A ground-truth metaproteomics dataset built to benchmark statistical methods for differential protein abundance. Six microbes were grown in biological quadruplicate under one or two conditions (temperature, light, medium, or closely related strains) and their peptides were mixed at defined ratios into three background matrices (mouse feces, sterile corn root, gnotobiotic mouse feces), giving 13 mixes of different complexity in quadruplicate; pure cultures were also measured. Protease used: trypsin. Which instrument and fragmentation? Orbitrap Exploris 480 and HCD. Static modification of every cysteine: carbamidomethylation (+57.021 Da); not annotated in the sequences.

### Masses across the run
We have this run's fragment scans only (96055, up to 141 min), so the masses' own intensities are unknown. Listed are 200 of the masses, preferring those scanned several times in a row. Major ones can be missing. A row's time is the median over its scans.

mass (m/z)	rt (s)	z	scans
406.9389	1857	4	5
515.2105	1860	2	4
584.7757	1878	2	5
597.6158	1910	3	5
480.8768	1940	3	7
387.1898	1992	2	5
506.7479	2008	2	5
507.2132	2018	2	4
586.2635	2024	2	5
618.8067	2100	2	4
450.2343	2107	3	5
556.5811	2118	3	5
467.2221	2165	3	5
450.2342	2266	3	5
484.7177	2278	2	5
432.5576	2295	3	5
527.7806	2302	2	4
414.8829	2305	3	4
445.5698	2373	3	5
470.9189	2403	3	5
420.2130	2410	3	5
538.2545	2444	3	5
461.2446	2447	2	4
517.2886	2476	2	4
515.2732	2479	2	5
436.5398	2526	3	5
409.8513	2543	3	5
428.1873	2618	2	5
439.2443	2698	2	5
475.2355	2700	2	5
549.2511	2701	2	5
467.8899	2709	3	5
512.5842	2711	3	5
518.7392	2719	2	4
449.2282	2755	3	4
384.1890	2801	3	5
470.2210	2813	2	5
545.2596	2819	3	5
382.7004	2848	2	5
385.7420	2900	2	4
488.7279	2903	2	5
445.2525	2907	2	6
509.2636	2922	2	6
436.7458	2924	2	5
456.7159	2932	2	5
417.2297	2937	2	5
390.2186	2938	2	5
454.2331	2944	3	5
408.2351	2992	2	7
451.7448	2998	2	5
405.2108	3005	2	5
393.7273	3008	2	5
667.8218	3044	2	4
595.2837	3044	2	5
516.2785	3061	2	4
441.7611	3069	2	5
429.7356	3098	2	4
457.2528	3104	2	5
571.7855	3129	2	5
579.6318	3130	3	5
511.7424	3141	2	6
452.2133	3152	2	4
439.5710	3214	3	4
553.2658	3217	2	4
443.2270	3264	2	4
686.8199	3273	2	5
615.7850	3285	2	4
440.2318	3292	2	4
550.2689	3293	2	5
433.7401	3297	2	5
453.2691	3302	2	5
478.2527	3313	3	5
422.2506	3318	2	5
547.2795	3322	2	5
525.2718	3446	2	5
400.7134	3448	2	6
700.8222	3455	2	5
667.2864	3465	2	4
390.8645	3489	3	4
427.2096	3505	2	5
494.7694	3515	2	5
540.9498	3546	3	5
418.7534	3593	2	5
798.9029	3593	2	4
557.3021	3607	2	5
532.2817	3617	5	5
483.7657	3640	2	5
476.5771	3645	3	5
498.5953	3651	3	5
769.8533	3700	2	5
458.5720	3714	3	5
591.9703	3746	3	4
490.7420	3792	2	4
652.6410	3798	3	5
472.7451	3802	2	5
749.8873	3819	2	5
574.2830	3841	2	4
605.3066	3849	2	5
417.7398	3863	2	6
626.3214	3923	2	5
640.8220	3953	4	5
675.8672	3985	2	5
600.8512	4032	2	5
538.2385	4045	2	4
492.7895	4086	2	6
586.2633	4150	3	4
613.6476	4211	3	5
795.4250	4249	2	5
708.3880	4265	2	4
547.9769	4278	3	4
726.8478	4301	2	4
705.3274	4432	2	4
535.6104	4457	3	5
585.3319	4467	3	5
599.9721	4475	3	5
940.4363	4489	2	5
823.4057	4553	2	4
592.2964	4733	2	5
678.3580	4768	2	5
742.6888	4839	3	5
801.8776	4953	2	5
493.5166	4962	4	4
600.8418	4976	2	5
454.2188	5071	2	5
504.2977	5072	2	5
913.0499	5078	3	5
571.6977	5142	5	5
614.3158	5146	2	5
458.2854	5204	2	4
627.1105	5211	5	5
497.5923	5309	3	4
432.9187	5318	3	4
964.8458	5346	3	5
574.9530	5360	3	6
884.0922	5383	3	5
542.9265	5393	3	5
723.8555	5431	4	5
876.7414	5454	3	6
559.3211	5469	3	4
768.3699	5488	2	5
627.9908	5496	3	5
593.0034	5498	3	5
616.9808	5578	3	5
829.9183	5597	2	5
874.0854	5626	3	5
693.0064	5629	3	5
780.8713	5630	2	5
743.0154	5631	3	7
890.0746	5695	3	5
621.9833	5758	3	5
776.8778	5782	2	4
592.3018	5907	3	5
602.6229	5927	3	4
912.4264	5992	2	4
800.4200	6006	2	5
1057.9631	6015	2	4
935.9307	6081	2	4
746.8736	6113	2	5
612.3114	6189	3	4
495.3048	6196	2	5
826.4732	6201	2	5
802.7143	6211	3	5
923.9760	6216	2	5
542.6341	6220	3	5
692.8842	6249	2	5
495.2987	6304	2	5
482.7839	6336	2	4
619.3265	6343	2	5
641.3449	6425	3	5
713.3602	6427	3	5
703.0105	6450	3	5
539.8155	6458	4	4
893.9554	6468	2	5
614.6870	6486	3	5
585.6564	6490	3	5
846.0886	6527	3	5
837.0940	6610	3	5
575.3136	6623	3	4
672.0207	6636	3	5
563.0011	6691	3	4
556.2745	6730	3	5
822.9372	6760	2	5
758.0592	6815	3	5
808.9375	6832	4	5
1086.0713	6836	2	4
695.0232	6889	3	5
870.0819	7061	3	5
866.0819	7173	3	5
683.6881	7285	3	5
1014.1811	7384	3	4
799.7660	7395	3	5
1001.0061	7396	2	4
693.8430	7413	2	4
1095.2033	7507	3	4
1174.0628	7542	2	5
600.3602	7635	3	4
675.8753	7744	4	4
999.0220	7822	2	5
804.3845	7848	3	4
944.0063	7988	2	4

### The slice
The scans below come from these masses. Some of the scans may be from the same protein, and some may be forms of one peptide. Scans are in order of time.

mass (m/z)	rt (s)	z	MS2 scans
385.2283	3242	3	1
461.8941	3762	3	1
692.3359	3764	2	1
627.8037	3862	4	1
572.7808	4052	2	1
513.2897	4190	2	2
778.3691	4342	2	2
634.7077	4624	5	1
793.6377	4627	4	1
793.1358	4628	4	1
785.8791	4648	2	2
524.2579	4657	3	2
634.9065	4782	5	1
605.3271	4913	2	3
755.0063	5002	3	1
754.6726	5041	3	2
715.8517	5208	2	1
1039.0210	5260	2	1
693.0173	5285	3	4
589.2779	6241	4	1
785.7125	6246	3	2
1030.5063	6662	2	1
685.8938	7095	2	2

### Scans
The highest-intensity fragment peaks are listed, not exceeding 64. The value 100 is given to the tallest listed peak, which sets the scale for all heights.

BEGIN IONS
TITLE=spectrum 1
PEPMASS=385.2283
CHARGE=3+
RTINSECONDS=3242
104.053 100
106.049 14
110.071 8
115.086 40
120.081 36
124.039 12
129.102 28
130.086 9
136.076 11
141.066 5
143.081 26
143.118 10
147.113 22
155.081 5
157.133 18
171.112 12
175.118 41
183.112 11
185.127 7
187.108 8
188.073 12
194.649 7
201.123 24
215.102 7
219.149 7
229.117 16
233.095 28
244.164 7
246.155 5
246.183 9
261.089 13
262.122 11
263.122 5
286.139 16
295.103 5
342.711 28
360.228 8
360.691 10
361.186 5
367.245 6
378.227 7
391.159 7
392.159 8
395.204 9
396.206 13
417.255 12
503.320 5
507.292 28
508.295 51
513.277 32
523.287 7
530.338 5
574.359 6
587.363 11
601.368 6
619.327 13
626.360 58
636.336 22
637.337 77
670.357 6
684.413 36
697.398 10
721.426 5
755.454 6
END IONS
Peak identities: 129.102 y1-H2O, 130.086 y1-NH3, 147.113 y1, 201.123 a2, 229.117 b2, 342.711 y7 2+, 378.227 y8 2+, 417.255 y4, 530.338 y5, 587.363 y6, 684.413 y7, 755.454 y8
Rank 1: LDVAAPGIGGRK (fair) or LDIGAPGIGGRK (speculative)
The fragments do not clearly separate these candidates.

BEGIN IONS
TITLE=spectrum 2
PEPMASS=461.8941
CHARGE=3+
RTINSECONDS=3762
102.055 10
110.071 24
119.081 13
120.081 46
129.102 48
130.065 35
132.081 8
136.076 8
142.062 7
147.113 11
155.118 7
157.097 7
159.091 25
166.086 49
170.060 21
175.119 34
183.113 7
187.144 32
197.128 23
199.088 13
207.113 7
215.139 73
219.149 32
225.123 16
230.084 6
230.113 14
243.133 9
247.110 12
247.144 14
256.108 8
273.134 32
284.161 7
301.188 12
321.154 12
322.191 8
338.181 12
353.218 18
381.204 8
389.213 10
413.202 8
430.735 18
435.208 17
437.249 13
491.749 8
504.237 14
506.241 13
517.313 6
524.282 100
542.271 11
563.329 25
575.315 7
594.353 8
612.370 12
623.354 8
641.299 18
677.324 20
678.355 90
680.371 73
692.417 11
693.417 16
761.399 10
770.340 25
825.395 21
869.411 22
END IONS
Peak identities: 102.055 E immonium, 110.071 H immonium, 159.091 W immonium, 175.119 y1, 273.134 a2, 321.154 y5 2+, 389.213 y3, 435.208 y7 2+, 491.749 y8 2+, 504.237 y4, 542.271 y9 2+, 641.299 y5, 770.340 y6, 869.411 y7
Rank 1: NWTIVEHDVDR (firm)

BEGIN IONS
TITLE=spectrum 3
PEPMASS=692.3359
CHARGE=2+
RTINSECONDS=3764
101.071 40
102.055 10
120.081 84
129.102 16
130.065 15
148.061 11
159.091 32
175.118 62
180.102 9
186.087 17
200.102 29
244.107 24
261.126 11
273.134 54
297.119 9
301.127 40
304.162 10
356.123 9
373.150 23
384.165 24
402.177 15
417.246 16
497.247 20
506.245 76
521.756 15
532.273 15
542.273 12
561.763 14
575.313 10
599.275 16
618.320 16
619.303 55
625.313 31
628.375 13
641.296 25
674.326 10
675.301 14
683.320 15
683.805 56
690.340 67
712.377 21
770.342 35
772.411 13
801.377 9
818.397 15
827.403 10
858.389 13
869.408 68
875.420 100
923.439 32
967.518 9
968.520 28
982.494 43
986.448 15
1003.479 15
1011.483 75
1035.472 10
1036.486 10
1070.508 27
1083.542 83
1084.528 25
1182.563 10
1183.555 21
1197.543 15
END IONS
The same neutral mass as scan 2, at another charge and at about the same time. Recurring here: that scan's y1, y5, y6, y7 and y9 2+.
Peak identities: 102.055 E immonium, 159.091 W immonium, 175.118 y1, 273.134 a2, 301.127 b2, 384.165 b3-H2O, 402.177 b3, 497.247 b4-H2O, 542.273 y9 2+, 641.296 y5, 770.342 y6, 869.408 y7, 982.494 y8, 1083.542 y9
Rank 1: NWTIVEHDVDR (firm)
Another precursor seems to contribute: IM(ox)VHQPSGGFQGQASDIER (3+), giving 261.126 b2, 304.162 y2, 417.246 y3, 532.273 y4, 619.303 y5, 625.313 b5, 690.340 y6, 818.397 y7, 875.420 y8, 923.439 b9, 1003.479 y9, 1070.508 b10

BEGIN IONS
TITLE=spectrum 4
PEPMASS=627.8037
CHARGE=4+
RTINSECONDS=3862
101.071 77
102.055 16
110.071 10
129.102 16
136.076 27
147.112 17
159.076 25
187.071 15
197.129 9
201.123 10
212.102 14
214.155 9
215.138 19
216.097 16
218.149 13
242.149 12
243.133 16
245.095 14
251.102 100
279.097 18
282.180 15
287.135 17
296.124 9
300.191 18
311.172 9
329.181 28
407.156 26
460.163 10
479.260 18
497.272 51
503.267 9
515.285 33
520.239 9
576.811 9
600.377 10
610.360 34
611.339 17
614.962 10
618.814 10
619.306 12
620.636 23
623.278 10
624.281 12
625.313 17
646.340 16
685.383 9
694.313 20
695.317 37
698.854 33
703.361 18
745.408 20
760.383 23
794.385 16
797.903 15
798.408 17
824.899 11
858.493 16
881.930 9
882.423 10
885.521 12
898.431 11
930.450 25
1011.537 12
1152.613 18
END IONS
Peak identities: 101.071 Q immonium, 102.055 E immonium, 110.071 H immonium, 129.102 y1-H2O, 136.076 Y immonium, 147.112 y1, 201.123 y2-NH3, 218.149 y2, 251.102 a2, 279.097 b2, 407.156 b3, 520.239 b4, 620.636 y18 3+, 625.313 y12 2+, 703.361 y14 2+, 760.383 y15 2+, 824.899 y16 2+, 881.930 y17 2+, 898.431 y9, 930.450 y18 2+
Rank 1: DYQLEPNENGVTHLHGGSDNIAK (good)

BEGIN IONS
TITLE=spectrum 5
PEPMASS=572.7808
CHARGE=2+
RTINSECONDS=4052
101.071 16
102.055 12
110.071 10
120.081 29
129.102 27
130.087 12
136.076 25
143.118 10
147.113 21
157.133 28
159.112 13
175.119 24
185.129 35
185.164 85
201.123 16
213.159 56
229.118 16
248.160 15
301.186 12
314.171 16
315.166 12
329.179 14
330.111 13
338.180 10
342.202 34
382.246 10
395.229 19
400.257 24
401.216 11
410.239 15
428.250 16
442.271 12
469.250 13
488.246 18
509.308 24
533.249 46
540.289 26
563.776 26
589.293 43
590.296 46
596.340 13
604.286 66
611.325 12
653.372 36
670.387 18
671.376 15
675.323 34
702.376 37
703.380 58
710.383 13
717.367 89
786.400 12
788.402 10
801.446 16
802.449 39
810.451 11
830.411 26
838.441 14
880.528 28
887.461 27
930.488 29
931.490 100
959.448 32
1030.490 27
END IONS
Peak identities: 101.071 a1, 102.055 E immonium, 120.081 F immonium, 129.102 y1-H2O, 130.087 y1-NH3, 136.076 Y immonium, 147.113 y1, 248.160 y2, 395.229 y3, 563.776 precursor-H2O 2+, 653.372 y5-H2O, 671.376 y5, 786.400 y6, 887.461 y7
Rank 1: QETDYIFTK (firm)
Another precursor seems to contribute: LVEVITSPER (2+), giving 175.119 y1, 213.159 b2, 342.202 b3, 401.216 y3, 488.246 y4, 589.293 y5, 702.376 y6, 801.446 y7, 930.488 y8

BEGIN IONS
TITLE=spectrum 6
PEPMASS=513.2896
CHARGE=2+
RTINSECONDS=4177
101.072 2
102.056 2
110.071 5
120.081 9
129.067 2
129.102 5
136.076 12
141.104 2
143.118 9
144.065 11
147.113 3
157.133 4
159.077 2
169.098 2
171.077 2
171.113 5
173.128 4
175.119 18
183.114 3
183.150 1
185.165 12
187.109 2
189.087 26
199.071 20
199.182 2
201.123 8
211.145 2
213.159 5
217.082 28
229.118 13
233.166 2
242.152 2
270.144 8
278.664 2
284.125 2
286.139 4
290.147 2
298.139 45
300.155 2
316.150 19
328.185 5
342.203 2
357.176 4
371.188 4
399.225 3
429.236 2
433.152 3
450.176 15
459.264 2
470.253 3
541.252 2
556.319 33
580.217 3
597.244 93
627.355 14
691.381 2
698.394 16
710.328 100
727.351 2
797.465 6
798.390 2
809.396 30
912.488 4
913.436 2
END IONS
Peak identities: 175.119 y1, 201.123 a2, 229.118 b2, 278.664 y6 2+, 328.185 b3, 399.225 b4, 459.264 y5, 470.253 b5, 556.319 y6, 627.355 y7, 698.394 y8, 797.465 y9, 912.488 y10
Rank 1: LDVAAPGIGGR (firm)
Another precursor seems to contribute: DTVIFCDR (2+), giving 217.082 b2, 290.147 y2, 316.150 b3, 429.236 b4, 450.176 y3, 597.244 y4, 710.328 y5, 809.396 y6

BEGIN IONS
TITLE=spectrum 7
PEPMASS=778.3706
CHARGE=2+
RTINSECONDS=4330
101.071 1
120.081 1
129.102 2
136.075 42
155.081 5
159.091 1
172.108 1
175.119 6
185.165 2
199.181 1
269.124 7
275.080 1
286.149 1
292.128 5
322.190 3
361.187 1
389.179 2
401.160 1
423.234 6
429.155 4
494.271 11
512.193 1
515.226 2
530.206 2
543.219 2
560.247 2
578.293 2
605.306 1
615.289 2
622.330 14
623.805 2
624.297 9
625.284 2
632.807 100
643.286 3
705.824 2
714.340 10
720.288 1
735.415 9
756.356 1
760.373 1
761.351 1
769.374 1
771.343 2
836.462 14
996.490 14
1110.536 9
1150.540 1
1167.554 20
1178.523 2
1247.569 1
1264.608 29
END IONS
Peak identities: 101.071 a2, 120.081 F immonium, 136.075 Y immonium, 155.081 int PG, 175.119 y1, 269.124 int PGN, 275.080 int NC, 292.128 b3, 322.190 y2, 361.187 a4, 389.179 b4, 423.234 y3, 429.155 int PGNC, 494.271 y4, 543.219 b6-NH3, 560.247 b6, 605.306 y5-NH3, 622.330 y5, 623.805 y11-H2O 2+, 624.297 y11-NH3 2+, 632.807 y11 2+, 643.286 int PGNCTI, 705.824 y12-NH3 2+, 714.340 y12 2+, 735.415 y6, 836.462 y7, 996.490 y8, 1110.536 y9, 1167.554 y10, 1264.608 y11
Rank 1: AGYPGNCTIQATFR (firm)

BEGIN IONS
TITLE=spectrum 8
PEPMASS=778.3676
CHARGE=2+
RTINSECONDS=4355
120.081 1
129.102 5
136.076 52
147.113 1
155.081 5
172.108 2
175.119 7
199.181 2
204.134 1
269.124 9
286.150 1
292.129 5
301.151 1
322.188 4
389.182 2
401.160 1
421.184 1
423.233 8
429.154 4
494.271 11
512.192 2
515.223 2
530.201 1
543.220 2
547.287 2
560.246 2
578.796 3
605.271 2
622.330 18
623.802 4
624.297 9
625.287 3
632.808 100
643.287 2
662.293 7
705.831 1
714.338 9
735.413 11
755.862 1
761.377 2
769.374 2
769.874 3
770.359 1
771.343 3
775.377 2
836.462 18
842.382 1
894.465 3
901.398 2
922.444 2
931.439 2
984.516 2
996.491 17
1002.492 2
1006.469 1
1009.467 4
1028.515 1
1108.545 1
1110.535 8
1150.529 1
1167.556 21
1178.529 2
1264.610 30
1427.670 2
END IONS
Same precursor as scan 7 and at about the same time. Recurring here: scan 7's y6, y7, y8, y9, y10, y11, y11 2+ and y12 2+.
Peak identities: 120.081 F immonium, 136.076 Y immonium, 155.081 int PG, 175.119 y1, 269.124 int PGN, 292.129 b3, 301.151 int QAT, 322.188 y2, 389.182 b4, 423.233 y3, 429.154 int PGNC, 494.271 y4, 530.201 int PGNCT, 543.220 b6-NH3, 560.246 b6, 622.330 y5, 623.802 y11-H2O 2+, 624.297 y11-NH3 2+, 632.808 y11 2+, 643.287 int PGNCTI, 705.831 y12-NH3 2+, 714.338 y12 2+, 735.413 y6, 836.462 y7, 996.491 y8, 1110.535 y9, 1150.529 y10-NH3, 1167.556 y10, 1264.610 y11, 1427.670 y12
Rank 1: AGYPGNCTIQATFR (firm)

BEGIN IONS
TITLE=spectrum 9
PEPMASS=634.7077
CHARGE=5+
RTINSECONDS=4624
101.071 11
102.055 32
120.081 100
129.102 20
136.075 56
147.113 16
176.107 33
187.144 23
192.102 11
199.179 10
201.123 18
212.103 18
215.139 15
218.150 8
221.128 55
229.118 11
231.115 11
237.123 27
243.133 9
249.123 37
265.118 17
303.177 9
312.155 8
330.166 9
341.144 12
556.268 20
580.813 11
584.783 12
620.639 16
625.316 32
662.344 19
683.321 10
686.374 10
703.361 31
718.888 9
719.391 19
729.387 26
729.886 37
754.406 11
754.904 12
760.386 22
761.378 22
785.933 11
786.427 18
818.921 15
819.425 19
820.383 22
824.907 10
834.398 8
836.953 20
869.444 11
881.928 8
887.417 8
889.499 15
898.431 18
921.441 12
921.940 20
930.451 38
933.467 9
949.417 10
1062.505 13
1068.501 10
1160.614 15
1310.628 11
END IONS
Compared with scan 4, this peptide measures about 661.32 Da heavier. Shared peaks include scan 4's y9, y12 2+, y14 2+, y15 2+, y16 2+, y17 2+, y18 2+ and y18 3+.
Peak identities: 101.071 Q immonium, 102.055 E immonium, 120.081 F immonium, 129.102 y1-H2O, 136.075 Y immonium, 147.113 y1, 187.144 int TL-CO, 201.123 y2-NH3, 212.103 int PN, 215.139 int TL, 218.150 y2, 221.128 a2, 229.118 int LD, 231.115 b2-H2O, 243.133 int LE, 249.123 b2, 312.155 int TLD-H2O, 330.166 int TLD, 341.144 int EPN, 620.639 y18 3+, 625.316 y12 2+, 662.344 b6, 703.361 y14 2+, 760.386 y15 2+, 761.378 y8, 824.907 y16 2+, 881.928 y17 2+, 898.431 y9, 921.441 y18-H2O 2+, 921.940 y18-NH3 2+, 930.451 y18 2+, 1068.501 b9, 1310.628 b11
Rank 1: FTLDGKDYQLEPNENGVTHLHGGSDNIAK (good)

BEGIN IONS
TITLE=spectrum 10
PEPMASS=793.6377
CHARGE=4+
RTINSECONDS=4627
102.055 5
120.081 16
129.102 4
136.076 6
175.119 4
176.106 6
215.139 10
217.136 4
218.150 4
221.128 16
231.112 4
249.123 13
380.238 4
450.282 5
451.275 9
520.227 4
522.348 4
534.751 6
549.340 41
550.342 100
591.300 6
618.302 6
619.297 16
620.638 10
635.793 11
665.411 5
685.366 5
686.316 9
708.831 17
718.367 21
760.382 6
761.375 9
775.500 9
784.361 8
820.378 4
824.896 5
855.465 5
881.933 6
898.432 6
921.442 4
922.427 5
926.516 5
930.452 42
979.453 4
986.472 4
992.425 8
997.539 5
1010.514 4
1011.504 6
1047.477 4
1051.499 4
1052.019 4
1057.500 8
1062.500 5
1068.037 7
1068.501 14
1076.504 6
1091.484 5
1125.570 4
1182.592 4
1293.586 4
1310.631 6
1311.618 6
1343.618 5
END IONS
Peak identities: 102.055 E immonium, 120.081 F immonium, 129.102 y1-H2O, 136.076 Y immonium, 218.150 y2, 221.128 a2, 231.112 b2-H2O, 249.123 b2, 534.751 b9 2+, 591.300 b10 2+, 620.638 y18 3+, 760.382 y15 2+, 761.375 y8, 824.896 y16 2+, 881.933 y17 2+, 898.432 y9, 921.442 y18-H2O 2+, 922.427 b8-H2O, 930.452 y18 2+, 986.472 y19-NH3 2+, 1011.504 y10, 1051.499 y20 2+, 1068.501 b9, 1293.586 b11-NH3, 1310.631 b11
Rank 1: FTLDGKDYQLEPNENGVTHLHGGSDNIAK as its M+2 isotope (good)

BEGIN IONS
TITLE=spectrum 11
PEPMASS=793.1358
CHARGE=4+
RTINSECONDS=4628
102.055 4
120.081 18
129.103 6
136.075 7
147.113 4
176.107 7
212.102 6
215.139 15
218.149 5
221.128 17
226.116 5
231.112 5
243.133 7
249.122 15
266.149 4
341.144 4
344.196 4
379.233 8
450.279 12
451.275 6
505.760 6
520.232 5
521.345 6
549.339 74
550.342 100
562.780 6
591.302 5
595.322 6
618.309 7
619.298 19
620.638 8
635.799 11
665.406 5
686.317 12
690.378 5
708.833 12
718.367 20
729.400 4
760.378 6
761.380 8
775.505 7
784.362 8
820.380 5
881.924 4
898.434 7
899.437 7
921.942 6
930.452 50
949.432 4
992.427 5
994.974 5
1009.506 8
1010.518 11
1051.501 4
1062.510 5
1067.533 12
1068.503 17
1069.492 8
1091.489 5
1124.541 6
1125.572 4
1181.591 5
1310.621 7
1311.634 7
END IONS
Same neutral mass as scan 9, in a different charge state and at about the same time. Recurring here: that scan's y1, y2, y8, y9, y15 2+, y17 2+, y18 2+ and y18 3+.
Peak identities: 102.055 E immonium, 120.081 F immonium, 129.103 y1-H2O, 136.075 Y immonium, 147.113 y1, 218.149 y2, 221.128 a2, 231.112 b2-H2O, 249.122 b2, 341.144 int EPN, 344.196 b3-H2O, 591.302 b10 2+, 620.638 y18 3+, 760.378 y15 2+, 761.380 y8, 881.924 y17 2+, 898.434 y9, 899.437 y9 isotope, 921.942 y18-NH3 2+, 930.452 y18 2+, 994.974 y19 2+, 1051.501 y20 2+, 1068.503 b9, 1181.591 b10, 1310.621 b11, 1311.634 b11 isotope
Rank 1: FTLDGKDYQLEPNENGVTHLHGGSDNIAK (good)

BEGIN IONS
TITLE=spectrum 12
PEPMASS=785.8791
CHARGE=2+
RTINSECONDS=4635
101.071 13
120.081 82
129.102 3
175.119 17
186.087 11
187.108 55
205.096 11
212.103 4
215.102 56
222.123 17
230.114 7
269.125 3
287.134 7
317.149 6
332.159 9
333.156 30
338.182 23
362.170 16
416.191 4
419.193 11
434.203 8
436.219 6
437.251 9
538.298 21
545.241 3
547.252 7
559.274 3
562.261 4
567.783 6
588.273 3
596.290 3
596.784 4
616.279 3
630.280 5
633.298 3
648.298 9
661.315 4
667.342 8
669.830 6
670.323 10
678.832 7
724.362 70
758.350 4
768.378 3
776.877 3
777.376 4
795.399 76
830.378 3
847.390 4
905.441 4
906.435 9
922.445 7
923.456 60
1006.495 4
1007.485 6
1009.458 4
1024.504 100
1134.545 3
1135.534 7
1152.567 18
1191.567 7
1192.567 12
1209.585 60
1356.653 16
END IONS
Peak identities: 101.071 Q immonium, 120.081 F immonium, 175.119 y1, 186.087 int GQ, 187.108 a2, 205.096 int FG, 212.103 int QT-H2O, 215.102 b2, 230.114 int QT, 269.125 int GQT-H2O, 287.134 int GQT, 333.156 int FGQ, 338.182 y2, 362.170 b3, 419.193 b4, 434.203 int FGQT, 437.251 y3, 538.298 y4, 547.252 b5, 567.783 y10-H2O 2+, 596.290 y11-H2O 2+, 596.784 y11-NH3 2+, 648.298 b6, 667.342 y5, 669.830 y12-H2O 2+, 670.323 y12-NH3 2+, 678.832 y12 2+, 724.362 y6, 758.350 b7-H2O, 776.877 precursor-H2O 2+, 777.376 precursor-H2O 2+ isotope, 795.399 y7, 847.390 b8, 905.441 y8-H2O, 906.435 y8-NH3, 923.456 y8, 1006.495 y9-H2O, 1007.485 y9-NH3, 1024.504 y9, 1134.545 y10-H2O, 1135.534 y10-NH3, 1152.567 y10, 1191.567 y11-H2O, 1192.567 y11-NH3, 1209.585 y11, 1356.653 y12
Rank 1: DVFGQTQAGETVYR (firm)

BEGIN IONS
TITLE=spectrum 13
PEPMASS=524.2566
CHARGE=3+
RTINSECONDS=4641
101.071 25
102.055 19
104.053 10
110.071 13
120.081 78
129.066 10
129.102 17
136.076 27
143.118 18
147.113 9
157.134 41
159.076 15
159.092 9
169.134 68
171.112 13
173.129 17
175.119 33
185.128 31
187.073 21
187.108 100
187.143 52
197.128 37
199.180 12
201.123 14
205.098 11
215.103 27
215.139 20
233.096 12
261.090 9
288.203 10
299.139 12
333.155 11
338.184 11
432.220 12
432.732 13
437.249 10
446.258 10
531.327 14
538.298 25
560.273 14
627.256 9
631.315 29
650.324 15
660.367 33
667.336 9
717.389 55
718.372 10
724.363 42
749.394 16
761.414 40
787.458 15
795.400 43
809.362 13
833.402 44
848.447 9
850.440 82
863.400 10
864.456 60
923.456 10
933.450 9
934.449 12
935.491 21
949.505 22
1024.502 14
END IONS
The same neutral mass as scan 12, in a different charge state and at about the same time. Recurring here: scan 12's y2, y3, y4, y5, y6, y7, y8 and y9.
Peak identities: 101.071 Q immonium, 102.055 E immonium, 120.081 F immonium, 136.076 Y immonium, 175.119 y1, 187.108 a2, 215.103 b2, 333.155 int FGQ, 338.184 y2, 432.220 int VFGQ, 437.249 y3, 538.298 y4, 667.336 y5, 724.363 y6, 795.400 y7, 923.456 y8, 1024.502 y9
Rank 1: DVFGQTQAGETVYR (firm)

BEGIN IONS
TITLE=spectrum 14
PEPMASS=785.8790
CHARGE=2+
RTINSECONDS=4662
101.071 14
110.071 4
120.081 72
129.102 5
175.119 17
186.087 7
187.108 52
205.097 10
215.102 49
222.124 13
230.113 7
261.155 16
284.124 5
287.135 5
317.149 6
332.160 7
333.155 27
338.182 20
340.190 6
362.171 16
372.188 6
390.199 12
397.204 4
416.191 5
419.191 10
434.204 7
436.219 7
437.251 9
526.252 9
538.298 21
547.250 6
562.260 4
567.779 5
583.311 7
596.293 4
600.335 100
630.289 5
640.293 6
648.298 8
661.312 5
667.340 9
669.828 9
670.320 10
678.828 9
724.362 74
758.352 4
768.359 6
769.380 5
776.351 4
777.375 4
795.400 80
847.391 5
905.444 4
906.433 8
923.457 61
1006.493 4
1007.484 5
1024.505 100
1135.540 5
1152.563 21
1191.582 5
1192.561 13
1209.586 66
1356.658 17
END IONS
The same precursor as scan 12 and at about the same time. The peaks in common include scan 12's y6, y7, y8, y9, y10, y11, y12 and y12 2+.
Peak identities: 101.071 Q immonium, 120.081 F immonium, 175.119 y1, 186.087 int GQ, 187.108 a2, 205.097 int FG, 215.102 b2, 230.113 int QT, 287.135 int GQT, 333.155 int FGQ, 338.182 y2, 362.171 b3, 419.191 b4, 434.204 int FGQT, 437.251 y3, 538.298 y4, 547.250 b5, 567.779 y10-H2O 2+, 596.293 y11-H2O 2+, 630.289 b6-H2O, 648.298 b6, 667.340 y5, 669.828 y12-H2O 2+, 670.320 y12-NH3 2+, 678.828 y12 2+, 724.362 y6, 758.352 b7-H2O, 776.351 b7, 795.400 y7, 847.391 b8, 905.444 y8-H2O, 906.433 y8-NH3, 923.457 y8, 1006.493 y9-H2O, 1007.484 y9-NH3, 1024.505 y9, 1135.540 y10-NH3, 1152.563 y10, 1191.582 y11-H2O, 1192.561 y11-NH3, 1209.586 y11, 1356.658 y12
Rank 1: DVFGQTQAGETVYR (firm)

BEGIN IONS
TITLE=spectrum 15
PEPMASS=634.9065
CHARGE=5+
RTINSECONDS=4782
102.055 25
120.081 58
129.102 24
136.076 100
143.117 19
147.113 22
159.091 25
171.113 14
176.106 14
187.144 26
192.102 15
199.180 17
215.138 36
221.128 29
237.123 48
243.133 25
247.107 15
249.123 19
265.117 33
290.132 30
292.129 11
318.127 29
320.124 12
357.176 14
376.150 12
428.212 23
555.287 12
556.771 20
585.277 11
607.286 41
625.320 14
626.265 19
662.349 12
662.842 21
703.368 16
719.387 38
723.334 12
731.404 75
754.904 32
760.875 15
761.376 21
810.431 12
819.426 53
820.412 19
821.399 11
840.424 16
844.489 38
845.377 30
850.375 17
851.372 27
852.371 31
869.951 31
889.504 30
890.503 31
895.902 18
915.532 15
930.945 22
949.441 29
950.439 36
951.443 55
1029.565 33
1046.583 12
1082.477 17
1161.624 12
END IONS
Compared with scan 11, this peptide measures about 0.98 Da heavier. The peaks in common include scan 11's b2, y1 and y8. Moved by the same mass, divided by the ion's charge: scan 11's y15 2+ to 760.875, y18 2+ to 930.945.
Peak identities: 102.055 E immonium, 120.081 F immonium, 129.102 y1-H2O, 136.076 Y immonium, 147.113 y1, 221.128 a2, 249.123 b2, 625.320 y12 2+, 662.349 b6, 703.368 y14 2+, 760.875 y15 2+, 761.376 y8, 930.945 y18 2+
Rank 1: FTLDGKDYQLEPNEN(deam)GVTHLHGGSDNIAK (good)

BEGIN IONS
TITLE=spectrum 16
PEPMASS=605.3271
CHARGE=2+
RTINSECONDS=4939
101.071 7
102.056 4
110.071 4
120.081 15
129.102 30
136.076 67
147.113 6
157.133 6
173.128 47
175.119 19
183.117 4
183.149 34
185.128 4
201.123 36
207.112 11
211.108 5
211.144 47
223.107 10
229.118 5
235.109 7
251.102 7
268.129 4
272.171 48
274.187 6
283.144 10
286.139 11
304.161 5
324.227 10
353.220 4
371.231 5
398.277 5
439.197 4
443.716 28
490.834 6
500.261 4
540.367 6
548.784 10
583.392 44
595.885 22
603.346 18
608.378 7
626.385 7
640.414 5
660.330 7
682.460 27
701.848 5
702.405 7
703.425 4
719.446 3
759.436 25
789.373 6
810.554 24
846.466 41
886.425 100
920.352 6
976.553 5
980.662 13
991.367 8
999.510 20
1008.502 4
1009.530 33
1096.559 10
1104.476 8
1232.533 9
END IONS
Peak identities: 102.056 E immonium, 136.076 Y immonium, 173.128 a2, 175.119 y1, 201.123 b2, 274.187 y2, 603.346 y5, 759.436 y7, 846.466 y8, 1009.530 y9
Rank 1: SLYSGVSLEVR (good)
Another precursor seems to contribute: IPLPELNEER (2+), giving 211.144 b2, 304.161 y2, 324.227 b3, 660.330 y5, 789.373 y6, 886.425 y7, 999.510 y8, 1096.559 y9

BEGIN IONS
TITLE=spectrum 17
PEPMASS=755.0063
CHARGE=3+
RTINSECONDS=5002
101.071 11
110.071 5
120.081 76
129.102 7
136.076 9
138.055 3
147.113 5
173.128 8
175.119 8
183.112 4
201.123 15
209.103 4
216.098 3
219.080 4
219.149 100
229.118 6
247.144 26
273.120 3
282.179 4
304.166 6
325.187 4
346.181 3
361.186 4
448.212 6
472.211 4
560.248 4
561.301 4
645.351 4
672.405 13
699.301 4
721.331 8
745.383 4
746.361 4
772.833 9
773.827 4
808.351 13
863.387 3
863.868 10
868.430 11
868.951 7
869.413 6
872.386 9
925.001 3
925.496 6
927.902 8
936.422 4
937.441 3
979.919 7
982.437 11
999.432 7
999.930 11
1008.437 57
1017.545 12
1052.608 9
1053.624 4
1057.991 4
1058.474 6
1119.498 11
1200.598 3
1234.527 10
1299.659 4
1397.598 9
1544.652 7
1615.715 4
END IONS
Peak identities: 101.071 Q immonium, 110.071 H immonium, 120.081 F immonium, 136.076 Y immonium, 173.128 int LS-CO, 175.119 y1, 183.112 int LS-H2O, 201.123 int LS, 216.098 y4-NH3 2+, 219.149 a2, 247.144 b2, 273.120 int GSQ, 304.166 b3, 361.186 y3, 448.212 y4, 560.248 y9 2+, 561.301 y5, 699.301 y11 2+, 721.331 y6, 772.833 y12 2+, 808.351 y13 2+, 863.387 y14-H2O 2+, 863.868 y14-NH3 2+, 872.386 y14 2+, 927.902 y15-NH3 2+, 936.422 y15 2+, 979.919 b17 2+, 982.437 y8, 999.432 y17-H2O 2+, 999.930 y17-NH3 2+, 1008.437 y17 2+, 1057.991 y18 2+, 1119.498 y9, 1234.527 y10, 1397.598 y11, 1544.652 y12, 1615.715 y13
Rank 1: FVGSQQAFYDHNFCLSGER as its M+1 isotope (good)

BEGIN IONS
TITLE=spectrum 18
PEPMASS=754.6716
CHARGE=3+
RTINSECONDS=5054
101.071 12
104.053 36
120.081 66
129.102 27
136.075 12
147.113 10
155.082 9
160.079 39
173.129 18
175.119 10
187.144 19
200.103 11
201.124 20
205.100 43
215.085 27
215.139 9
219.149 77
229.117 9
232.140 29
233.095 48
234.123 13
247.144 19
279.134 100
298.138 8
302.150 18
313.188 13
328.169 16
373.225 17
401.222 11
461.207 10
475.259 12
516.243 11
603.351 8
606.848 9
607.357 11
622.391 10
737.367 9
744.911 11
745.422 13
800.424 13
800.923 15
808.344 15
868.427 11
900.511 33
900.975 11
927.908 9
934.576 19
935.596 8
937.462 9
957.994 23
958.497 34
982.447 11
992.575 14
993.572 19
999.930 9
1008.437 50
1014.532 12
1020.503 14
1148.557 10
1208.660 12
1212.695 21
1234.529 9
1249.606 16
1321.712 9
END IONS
Peak identities: 101.071 Q immonium, 120.081 F immonium, 136.075 Y immonium, 175.119 y1, 219.149 a2, 247.144 b2, 808.344 y13 2+, 927.908 y15-NH3 2+, 982.447 y8, 999.930 y17-NH3 2+, 1008.437 y17 2+, 1234.529 y10
Rank 1: FVGSQQAFYDHNFCLSGER (good)

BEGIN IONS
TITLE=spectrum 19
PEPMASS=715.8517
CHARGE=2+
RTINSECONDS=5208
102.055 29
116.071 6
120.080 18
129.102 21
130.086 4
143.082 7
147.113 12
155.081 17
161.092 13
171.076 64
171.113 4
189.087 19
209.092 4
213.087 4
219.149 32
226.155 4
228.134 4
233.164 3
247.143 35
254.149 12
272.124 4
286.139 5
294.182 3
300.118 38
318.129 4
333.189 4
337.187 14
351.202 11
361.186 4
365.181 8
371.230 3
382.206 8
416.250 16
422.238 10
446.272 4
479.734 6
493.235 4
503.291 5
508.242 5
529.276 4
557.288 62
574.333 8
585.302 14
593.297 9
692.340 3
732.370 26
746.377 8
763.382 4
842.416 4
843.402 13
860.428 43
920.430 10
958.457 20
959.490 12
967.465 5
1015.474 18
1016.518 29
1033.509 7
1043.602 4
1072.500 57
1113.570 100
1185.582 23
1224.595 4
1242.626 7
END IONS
Peak identities: 102.055 E immonium, 120.080 F immonium, 129.102 y1-H2O, 130.086 y1-NH3, 147.113 y1, 155.081 int PG, 161.092 a2, 171.076 b2-H2O, 189.087 b2, 228.134 int VQ, 254.149 int PGV, 294.182 y2, 300.118 b3-H2O, 318.129 b3, 351.202 y3, 382.206 int PGVQ, 422.238 y4, 529.276 int PGVQF, 557.288 y10 2+, 585.302 y5, 692.340 int PGVQFY, 732.370 y6, 843.402 y7-NH3, 860.428 y7, 959.490 y8, 1016.518 y9, 1113.570 y10, 1224.595 y11-H2O
Rank 1: STEPGVQFYAGFK (firm)
Another precursor seems to contribute: FVIGGPDGDAGLTGR (2+), giving 247.143 b2, 333.189 y3, 446.272 y4, 503.291 y5, 574.333 y6, 746.377 y8, 958.457 y10, 1015.474 y11, 1072.500 y12, 1185.582 y13

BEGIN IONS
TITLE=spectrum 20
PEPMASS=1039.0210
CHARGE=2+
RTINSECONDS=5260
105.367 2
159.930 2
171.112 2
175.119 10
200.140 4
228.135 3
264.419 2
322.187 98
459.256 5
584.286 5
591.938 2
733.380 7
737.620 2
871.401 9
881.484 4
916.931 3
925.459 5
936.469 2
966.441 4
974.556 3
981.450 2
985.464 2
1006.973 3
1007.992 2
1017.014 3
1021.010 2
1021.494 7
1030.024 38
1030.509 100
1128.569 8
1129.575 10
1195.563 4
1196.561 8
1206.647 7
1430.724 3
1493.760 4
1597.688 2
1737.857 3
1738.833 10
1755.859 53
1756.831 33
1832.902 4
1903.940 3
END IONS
Peak identities: 175.119 y1, 200.140 a2, 228.135 b2, 322.187 y2, 584.286 y4, 733.380 y12 2+, 871.401 y7, 881.484 b8, 925.459 y16 2+, 1030.024 precursor-H2O 2+, 1030.509 precursor-NH3 2+, 1196.561 y10, 1206.647 b11, 1493.760 b14, 1737.857 b16-H2O, 1738.833 b16-NH3, 1755.859 b16, 1832.902 y16-NH3
Rank 1: QVPTGEIRPVEGTEFDFR (good)

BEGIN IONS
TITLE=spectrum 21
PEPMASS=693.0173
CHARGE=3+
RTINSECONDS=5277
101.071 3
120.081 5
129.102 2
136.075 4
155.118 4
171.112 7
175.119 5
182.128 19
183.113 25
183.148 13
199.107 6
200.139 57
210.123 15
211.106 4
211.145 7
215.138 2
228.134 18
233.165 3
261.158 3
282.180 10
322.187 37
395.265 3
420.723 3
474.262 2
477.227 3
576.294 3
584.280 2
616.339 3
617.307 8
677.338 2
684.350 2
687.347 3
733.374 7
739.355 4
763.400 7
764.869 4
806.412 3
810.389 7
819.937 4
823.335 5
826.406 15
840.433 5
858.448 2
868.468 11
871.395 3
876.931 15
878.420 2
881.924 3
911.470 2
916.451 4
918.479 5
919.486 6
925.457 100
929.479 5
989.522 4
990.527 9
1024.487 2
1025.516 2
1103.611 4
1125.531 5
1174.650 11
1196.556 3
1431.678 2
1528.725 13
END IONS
Same neutral mass as scan 20, at another charge and at about the same time. The peaks in common include that scan's b2, y1, y2, y4, y7, y10, y12 2+ and y16 2+.
Peak identities: 101.071 a1, 120.081 F immonium, 171.112 int PT-CO, 175.119 y1, 199.107 int PT, 200.139 a2, 210.123 b2-H2O, 211.106 b2-NH3, 228.134 b2, 322.187 y2, 584.280 y4, 617.307 y16 3+, 733.374 y12 2+, 826.406 y14 2+, 871.395 y7, 876.931 y15 2+, 916.451 y16-H2O 2+, 925.457 y16 2+, 1196.556 y10
Rank 1: QVPTGEIRPVEGTEFDFR (firm)

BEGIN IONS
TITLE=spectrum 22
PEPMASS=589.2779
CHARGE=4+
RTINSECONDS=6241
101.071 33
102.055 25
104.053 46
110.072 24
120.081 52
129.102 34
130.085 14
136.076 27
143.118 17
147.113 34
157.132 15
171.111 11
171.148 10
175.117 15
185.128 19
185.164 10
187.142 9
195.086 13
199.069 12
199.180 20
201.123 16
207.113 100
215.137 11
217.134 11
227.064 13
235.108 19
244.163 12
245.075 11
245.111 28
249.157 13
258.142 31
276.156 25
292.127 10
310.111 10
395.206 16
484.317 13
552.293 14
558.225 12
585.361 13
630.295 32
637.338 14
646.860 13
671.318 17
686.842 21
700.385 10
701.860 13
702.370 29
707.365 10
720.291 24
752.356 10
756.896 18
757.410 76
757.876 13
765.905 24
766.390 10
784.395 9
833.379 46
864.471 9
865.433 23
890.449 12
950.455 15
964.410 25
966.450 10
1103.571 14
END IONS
Peak identities: 102.055 a1, 104.053 M immonium, 110.072 H immonium, 129.102 y1-H2O, 130.085 y1-NH3, 136.076 Y immonium, 147.113 y1, 227.064 b2-H2O, 245.075 b2, 258.142 y2-H2O, 276.156 y2, 630.295 y11 2+, 686.842 y12 2+, 702.370 y6, 720.291 b7-H2O, 752.356 y13 2+, 833.379 b8-H2O, 865.433 y7, 964.410 b9-H2O
Rank 1: EDALGHDIMIAADHYLPTDEK (good)

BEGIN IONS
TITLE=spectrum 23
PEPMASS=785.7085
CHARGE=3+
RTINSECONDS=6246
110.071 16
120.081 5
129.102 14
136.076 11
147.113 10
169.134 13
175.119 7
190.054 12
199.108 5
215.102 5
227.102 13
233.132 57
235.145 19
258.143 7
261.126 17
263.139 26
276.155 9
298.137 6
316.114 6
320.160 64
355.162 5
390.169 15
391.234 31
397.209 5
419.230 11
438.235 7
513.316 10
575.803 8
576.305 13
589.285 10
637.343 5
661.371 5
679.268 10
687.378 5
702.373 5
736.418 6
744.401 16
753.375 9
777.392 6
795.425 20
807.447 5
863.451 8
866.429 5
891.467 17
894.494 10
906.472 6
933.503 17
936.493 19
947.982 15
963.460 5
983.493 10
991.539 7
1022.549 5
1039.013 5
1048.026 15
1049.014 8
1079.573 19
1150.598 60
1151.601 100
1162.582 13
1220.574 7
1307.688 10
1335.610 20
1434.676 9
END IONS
Peak identities: 110.071 H immonium, 129.102 y1-H2O, 136.076 Y immonium, 147.113 y1, 258.143 y2-H2O, 276.155 y2, 316.114 b3, 589.285 y5, 702.373 y6, 866.429 y15 2+, 963.460 y17 2+
Rank 1: EDALGHDIMIAADHYLPTDEK as its M+1 isotope (fair)

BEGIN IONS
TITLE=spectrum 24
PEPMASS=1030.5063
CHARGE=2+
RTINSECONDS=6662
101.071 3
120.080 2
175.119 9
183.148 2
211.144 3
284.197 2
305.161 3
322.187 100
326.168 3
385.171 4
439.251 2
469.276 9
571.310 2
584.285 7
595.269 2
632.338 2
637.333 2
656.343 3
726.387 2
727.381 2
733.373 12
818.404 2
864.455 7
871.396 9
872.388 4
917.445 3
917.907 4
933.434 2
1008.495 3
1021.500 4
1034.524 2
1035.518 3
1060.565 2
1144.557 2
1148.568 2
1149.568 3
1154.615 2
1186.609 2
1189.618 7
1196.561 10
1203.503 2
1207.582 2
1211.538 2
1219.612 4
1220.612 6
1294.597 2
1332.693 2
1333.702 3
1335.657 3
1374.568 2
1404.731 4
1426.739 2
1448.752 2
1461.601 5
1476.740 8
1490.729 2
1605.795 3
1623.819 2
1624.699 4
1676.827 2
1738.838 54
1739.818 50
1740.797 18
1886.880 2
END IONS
Compared with scan 20, the neutral mass is about 17.03 Da lighter. Recurring here: scan 20's y1, y2, y4, y7, y10 and y12 2+. Shifted by that mass: scan 20's b8 to 864.455, b11 to 1189.618, b14 to 1476.740, b16 to 1738.838.
Peak identities: 101.071 Q immonium, 120.080 F immonium, 175.119 y1, 305.161 y2-NH3, 322.187 y2, 326.168 int PVE, 385.171 int PTGE, 584.285 y4, 595.269 b6, 733.373 y12 2+, 864.455 b8, 871.396 y7, 1021.500 precursor-H2O 2+, 1060.565 b10, 1189.618 b11, 1196.561 y10, 1335.657 y11-NH3, 1476.740 b14, 1605.795 b15-H2O, 1623.819 b15, 1738.838 b16
Rank 1: (pyro)-QVPTGEIRPVEGTEFDFR (good)

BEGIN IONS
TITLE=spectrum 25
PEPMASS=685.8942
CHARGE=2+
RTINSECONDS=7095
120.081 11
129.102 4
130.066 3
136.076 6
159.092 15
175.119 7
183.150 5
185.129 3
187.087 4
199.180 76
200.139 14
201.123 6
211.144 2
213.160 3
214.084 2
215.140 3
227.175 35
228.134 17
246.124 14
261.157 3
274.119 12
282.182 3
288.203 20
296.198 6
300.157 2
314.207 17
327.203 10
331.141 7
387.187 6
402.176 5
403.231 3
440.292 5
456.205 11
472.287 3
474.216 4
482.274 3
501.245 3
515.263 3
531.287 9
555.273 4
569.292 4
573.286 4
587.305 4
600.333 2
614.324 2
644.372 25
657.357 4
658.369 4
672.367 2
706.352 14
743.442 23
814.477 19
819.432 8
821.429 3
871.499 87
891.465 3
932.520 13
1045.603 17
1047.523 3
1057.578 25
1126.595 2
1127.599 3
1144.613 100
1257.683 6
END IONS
Peak identities: 159.092 W immonium, 175.119 y1, 199.180 a2, 201.123 int IS, 213.160 int VI, 227.175 b2, 246.124 int SW-CO, 274.119 int SW, 288.203 y2, 296.198 b3-H2O, 314.207 b3, 331.141 int SWG, 402.176 int SWGA, 403.231 y3, 482.274 b4-H2O, 531.287 y4, 644.372 y5, 743.442 y6, 814.477 y7, 871.499 y8, 1057.578 y9, 1126.595 y10-H2O, 1144.613 y10, 1257.683 y11
Rank 1: IISWGAVIQDLR (firm)
Another precursor seems to contribute: NIVIIIPSFAER (2+), giving 228.134 b2, 327.203 b3, 706.352 y6, 819.432 y7, 932.520 y8, 1045.603 y9

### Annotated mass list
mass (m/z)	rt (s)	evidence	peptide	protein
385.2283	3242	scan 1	LDVAAPGIGGRK (uncertain)	galM, if the peptide is right
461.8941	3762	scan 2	NWTIVEHDVDR	galM
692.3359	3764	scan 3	NWTIVEHDVDR	galM
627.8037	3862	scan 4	DYQLEPNENGVTHLHGGSDNIAK	galM
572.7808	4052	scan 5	QETDYIFTK	galM
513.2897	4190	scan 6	LDVAAPGIGGR	galM
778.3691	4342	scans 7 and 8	AGYPGNCTIQATFR	galM
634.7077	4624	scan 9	FTLDGKDYQLEPNENGVTHLHGGSDNIAK	galM
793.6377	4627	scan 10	FTLDGKDYQLEPNENGVTHLHGGSDNIAK as its M+2 isotope	galM
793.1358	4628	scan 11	FTLDGKDYQLEPNENGVTHLHGGSDNIAK	galM
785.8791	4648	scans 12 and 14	DVFGQTQAGETVYR	galM
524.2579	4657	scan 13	DVFGQTQAGETVYR	galM
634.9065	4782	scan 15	FTLDGKDYQLEPNEN(deam)GVTHLHGGSDNIAK	galM
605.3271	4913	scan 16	SLYSGVSLEVR	galM
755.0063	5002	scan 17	FVGSQQAFYDHNFCLSGER as its M+1 isotope	galM
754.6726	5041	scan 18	FVGSQQAFYDHNFCLSGER	galM
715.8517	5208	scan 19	STEPGVQFYAGFK	galM
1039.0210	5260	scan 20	QVPTGEIRPVEGTEFDFR	galM
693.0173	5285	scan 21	QVPTGEIRPVEGTEFDFR	galM
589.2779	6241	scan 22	EDALGHDIMIAADHYLPTDEK	galM
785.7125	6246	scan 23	EDALGHDIMIAADHYLPTDEK as its M+1 isotope (uncertain)	galM, if the peptide is right
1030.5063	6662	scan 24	(pyro)-QVPTGEIRPVEGTEFDFR	galM
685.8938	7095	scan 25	IISWGAVIQDLR	galM

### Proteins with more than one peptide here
- Scans 2, 3, 4, 5, 6, 7, 8, 9, 10, 11, 12, 13, 14, 15, 16, 17, 18, 19, 20, 21, 22, 24 and 25: 13 peptides of Aldose 1-epimerase (galM, Q1MAF0, Rhizobium johnstonii). These scans cover residues 4-17, 29-40, 81-109, 111-121, 133-146, 181-219, 227-245, 256-290 and 327-335 of its 336 residues. Scans 1 and 23 may belong here too.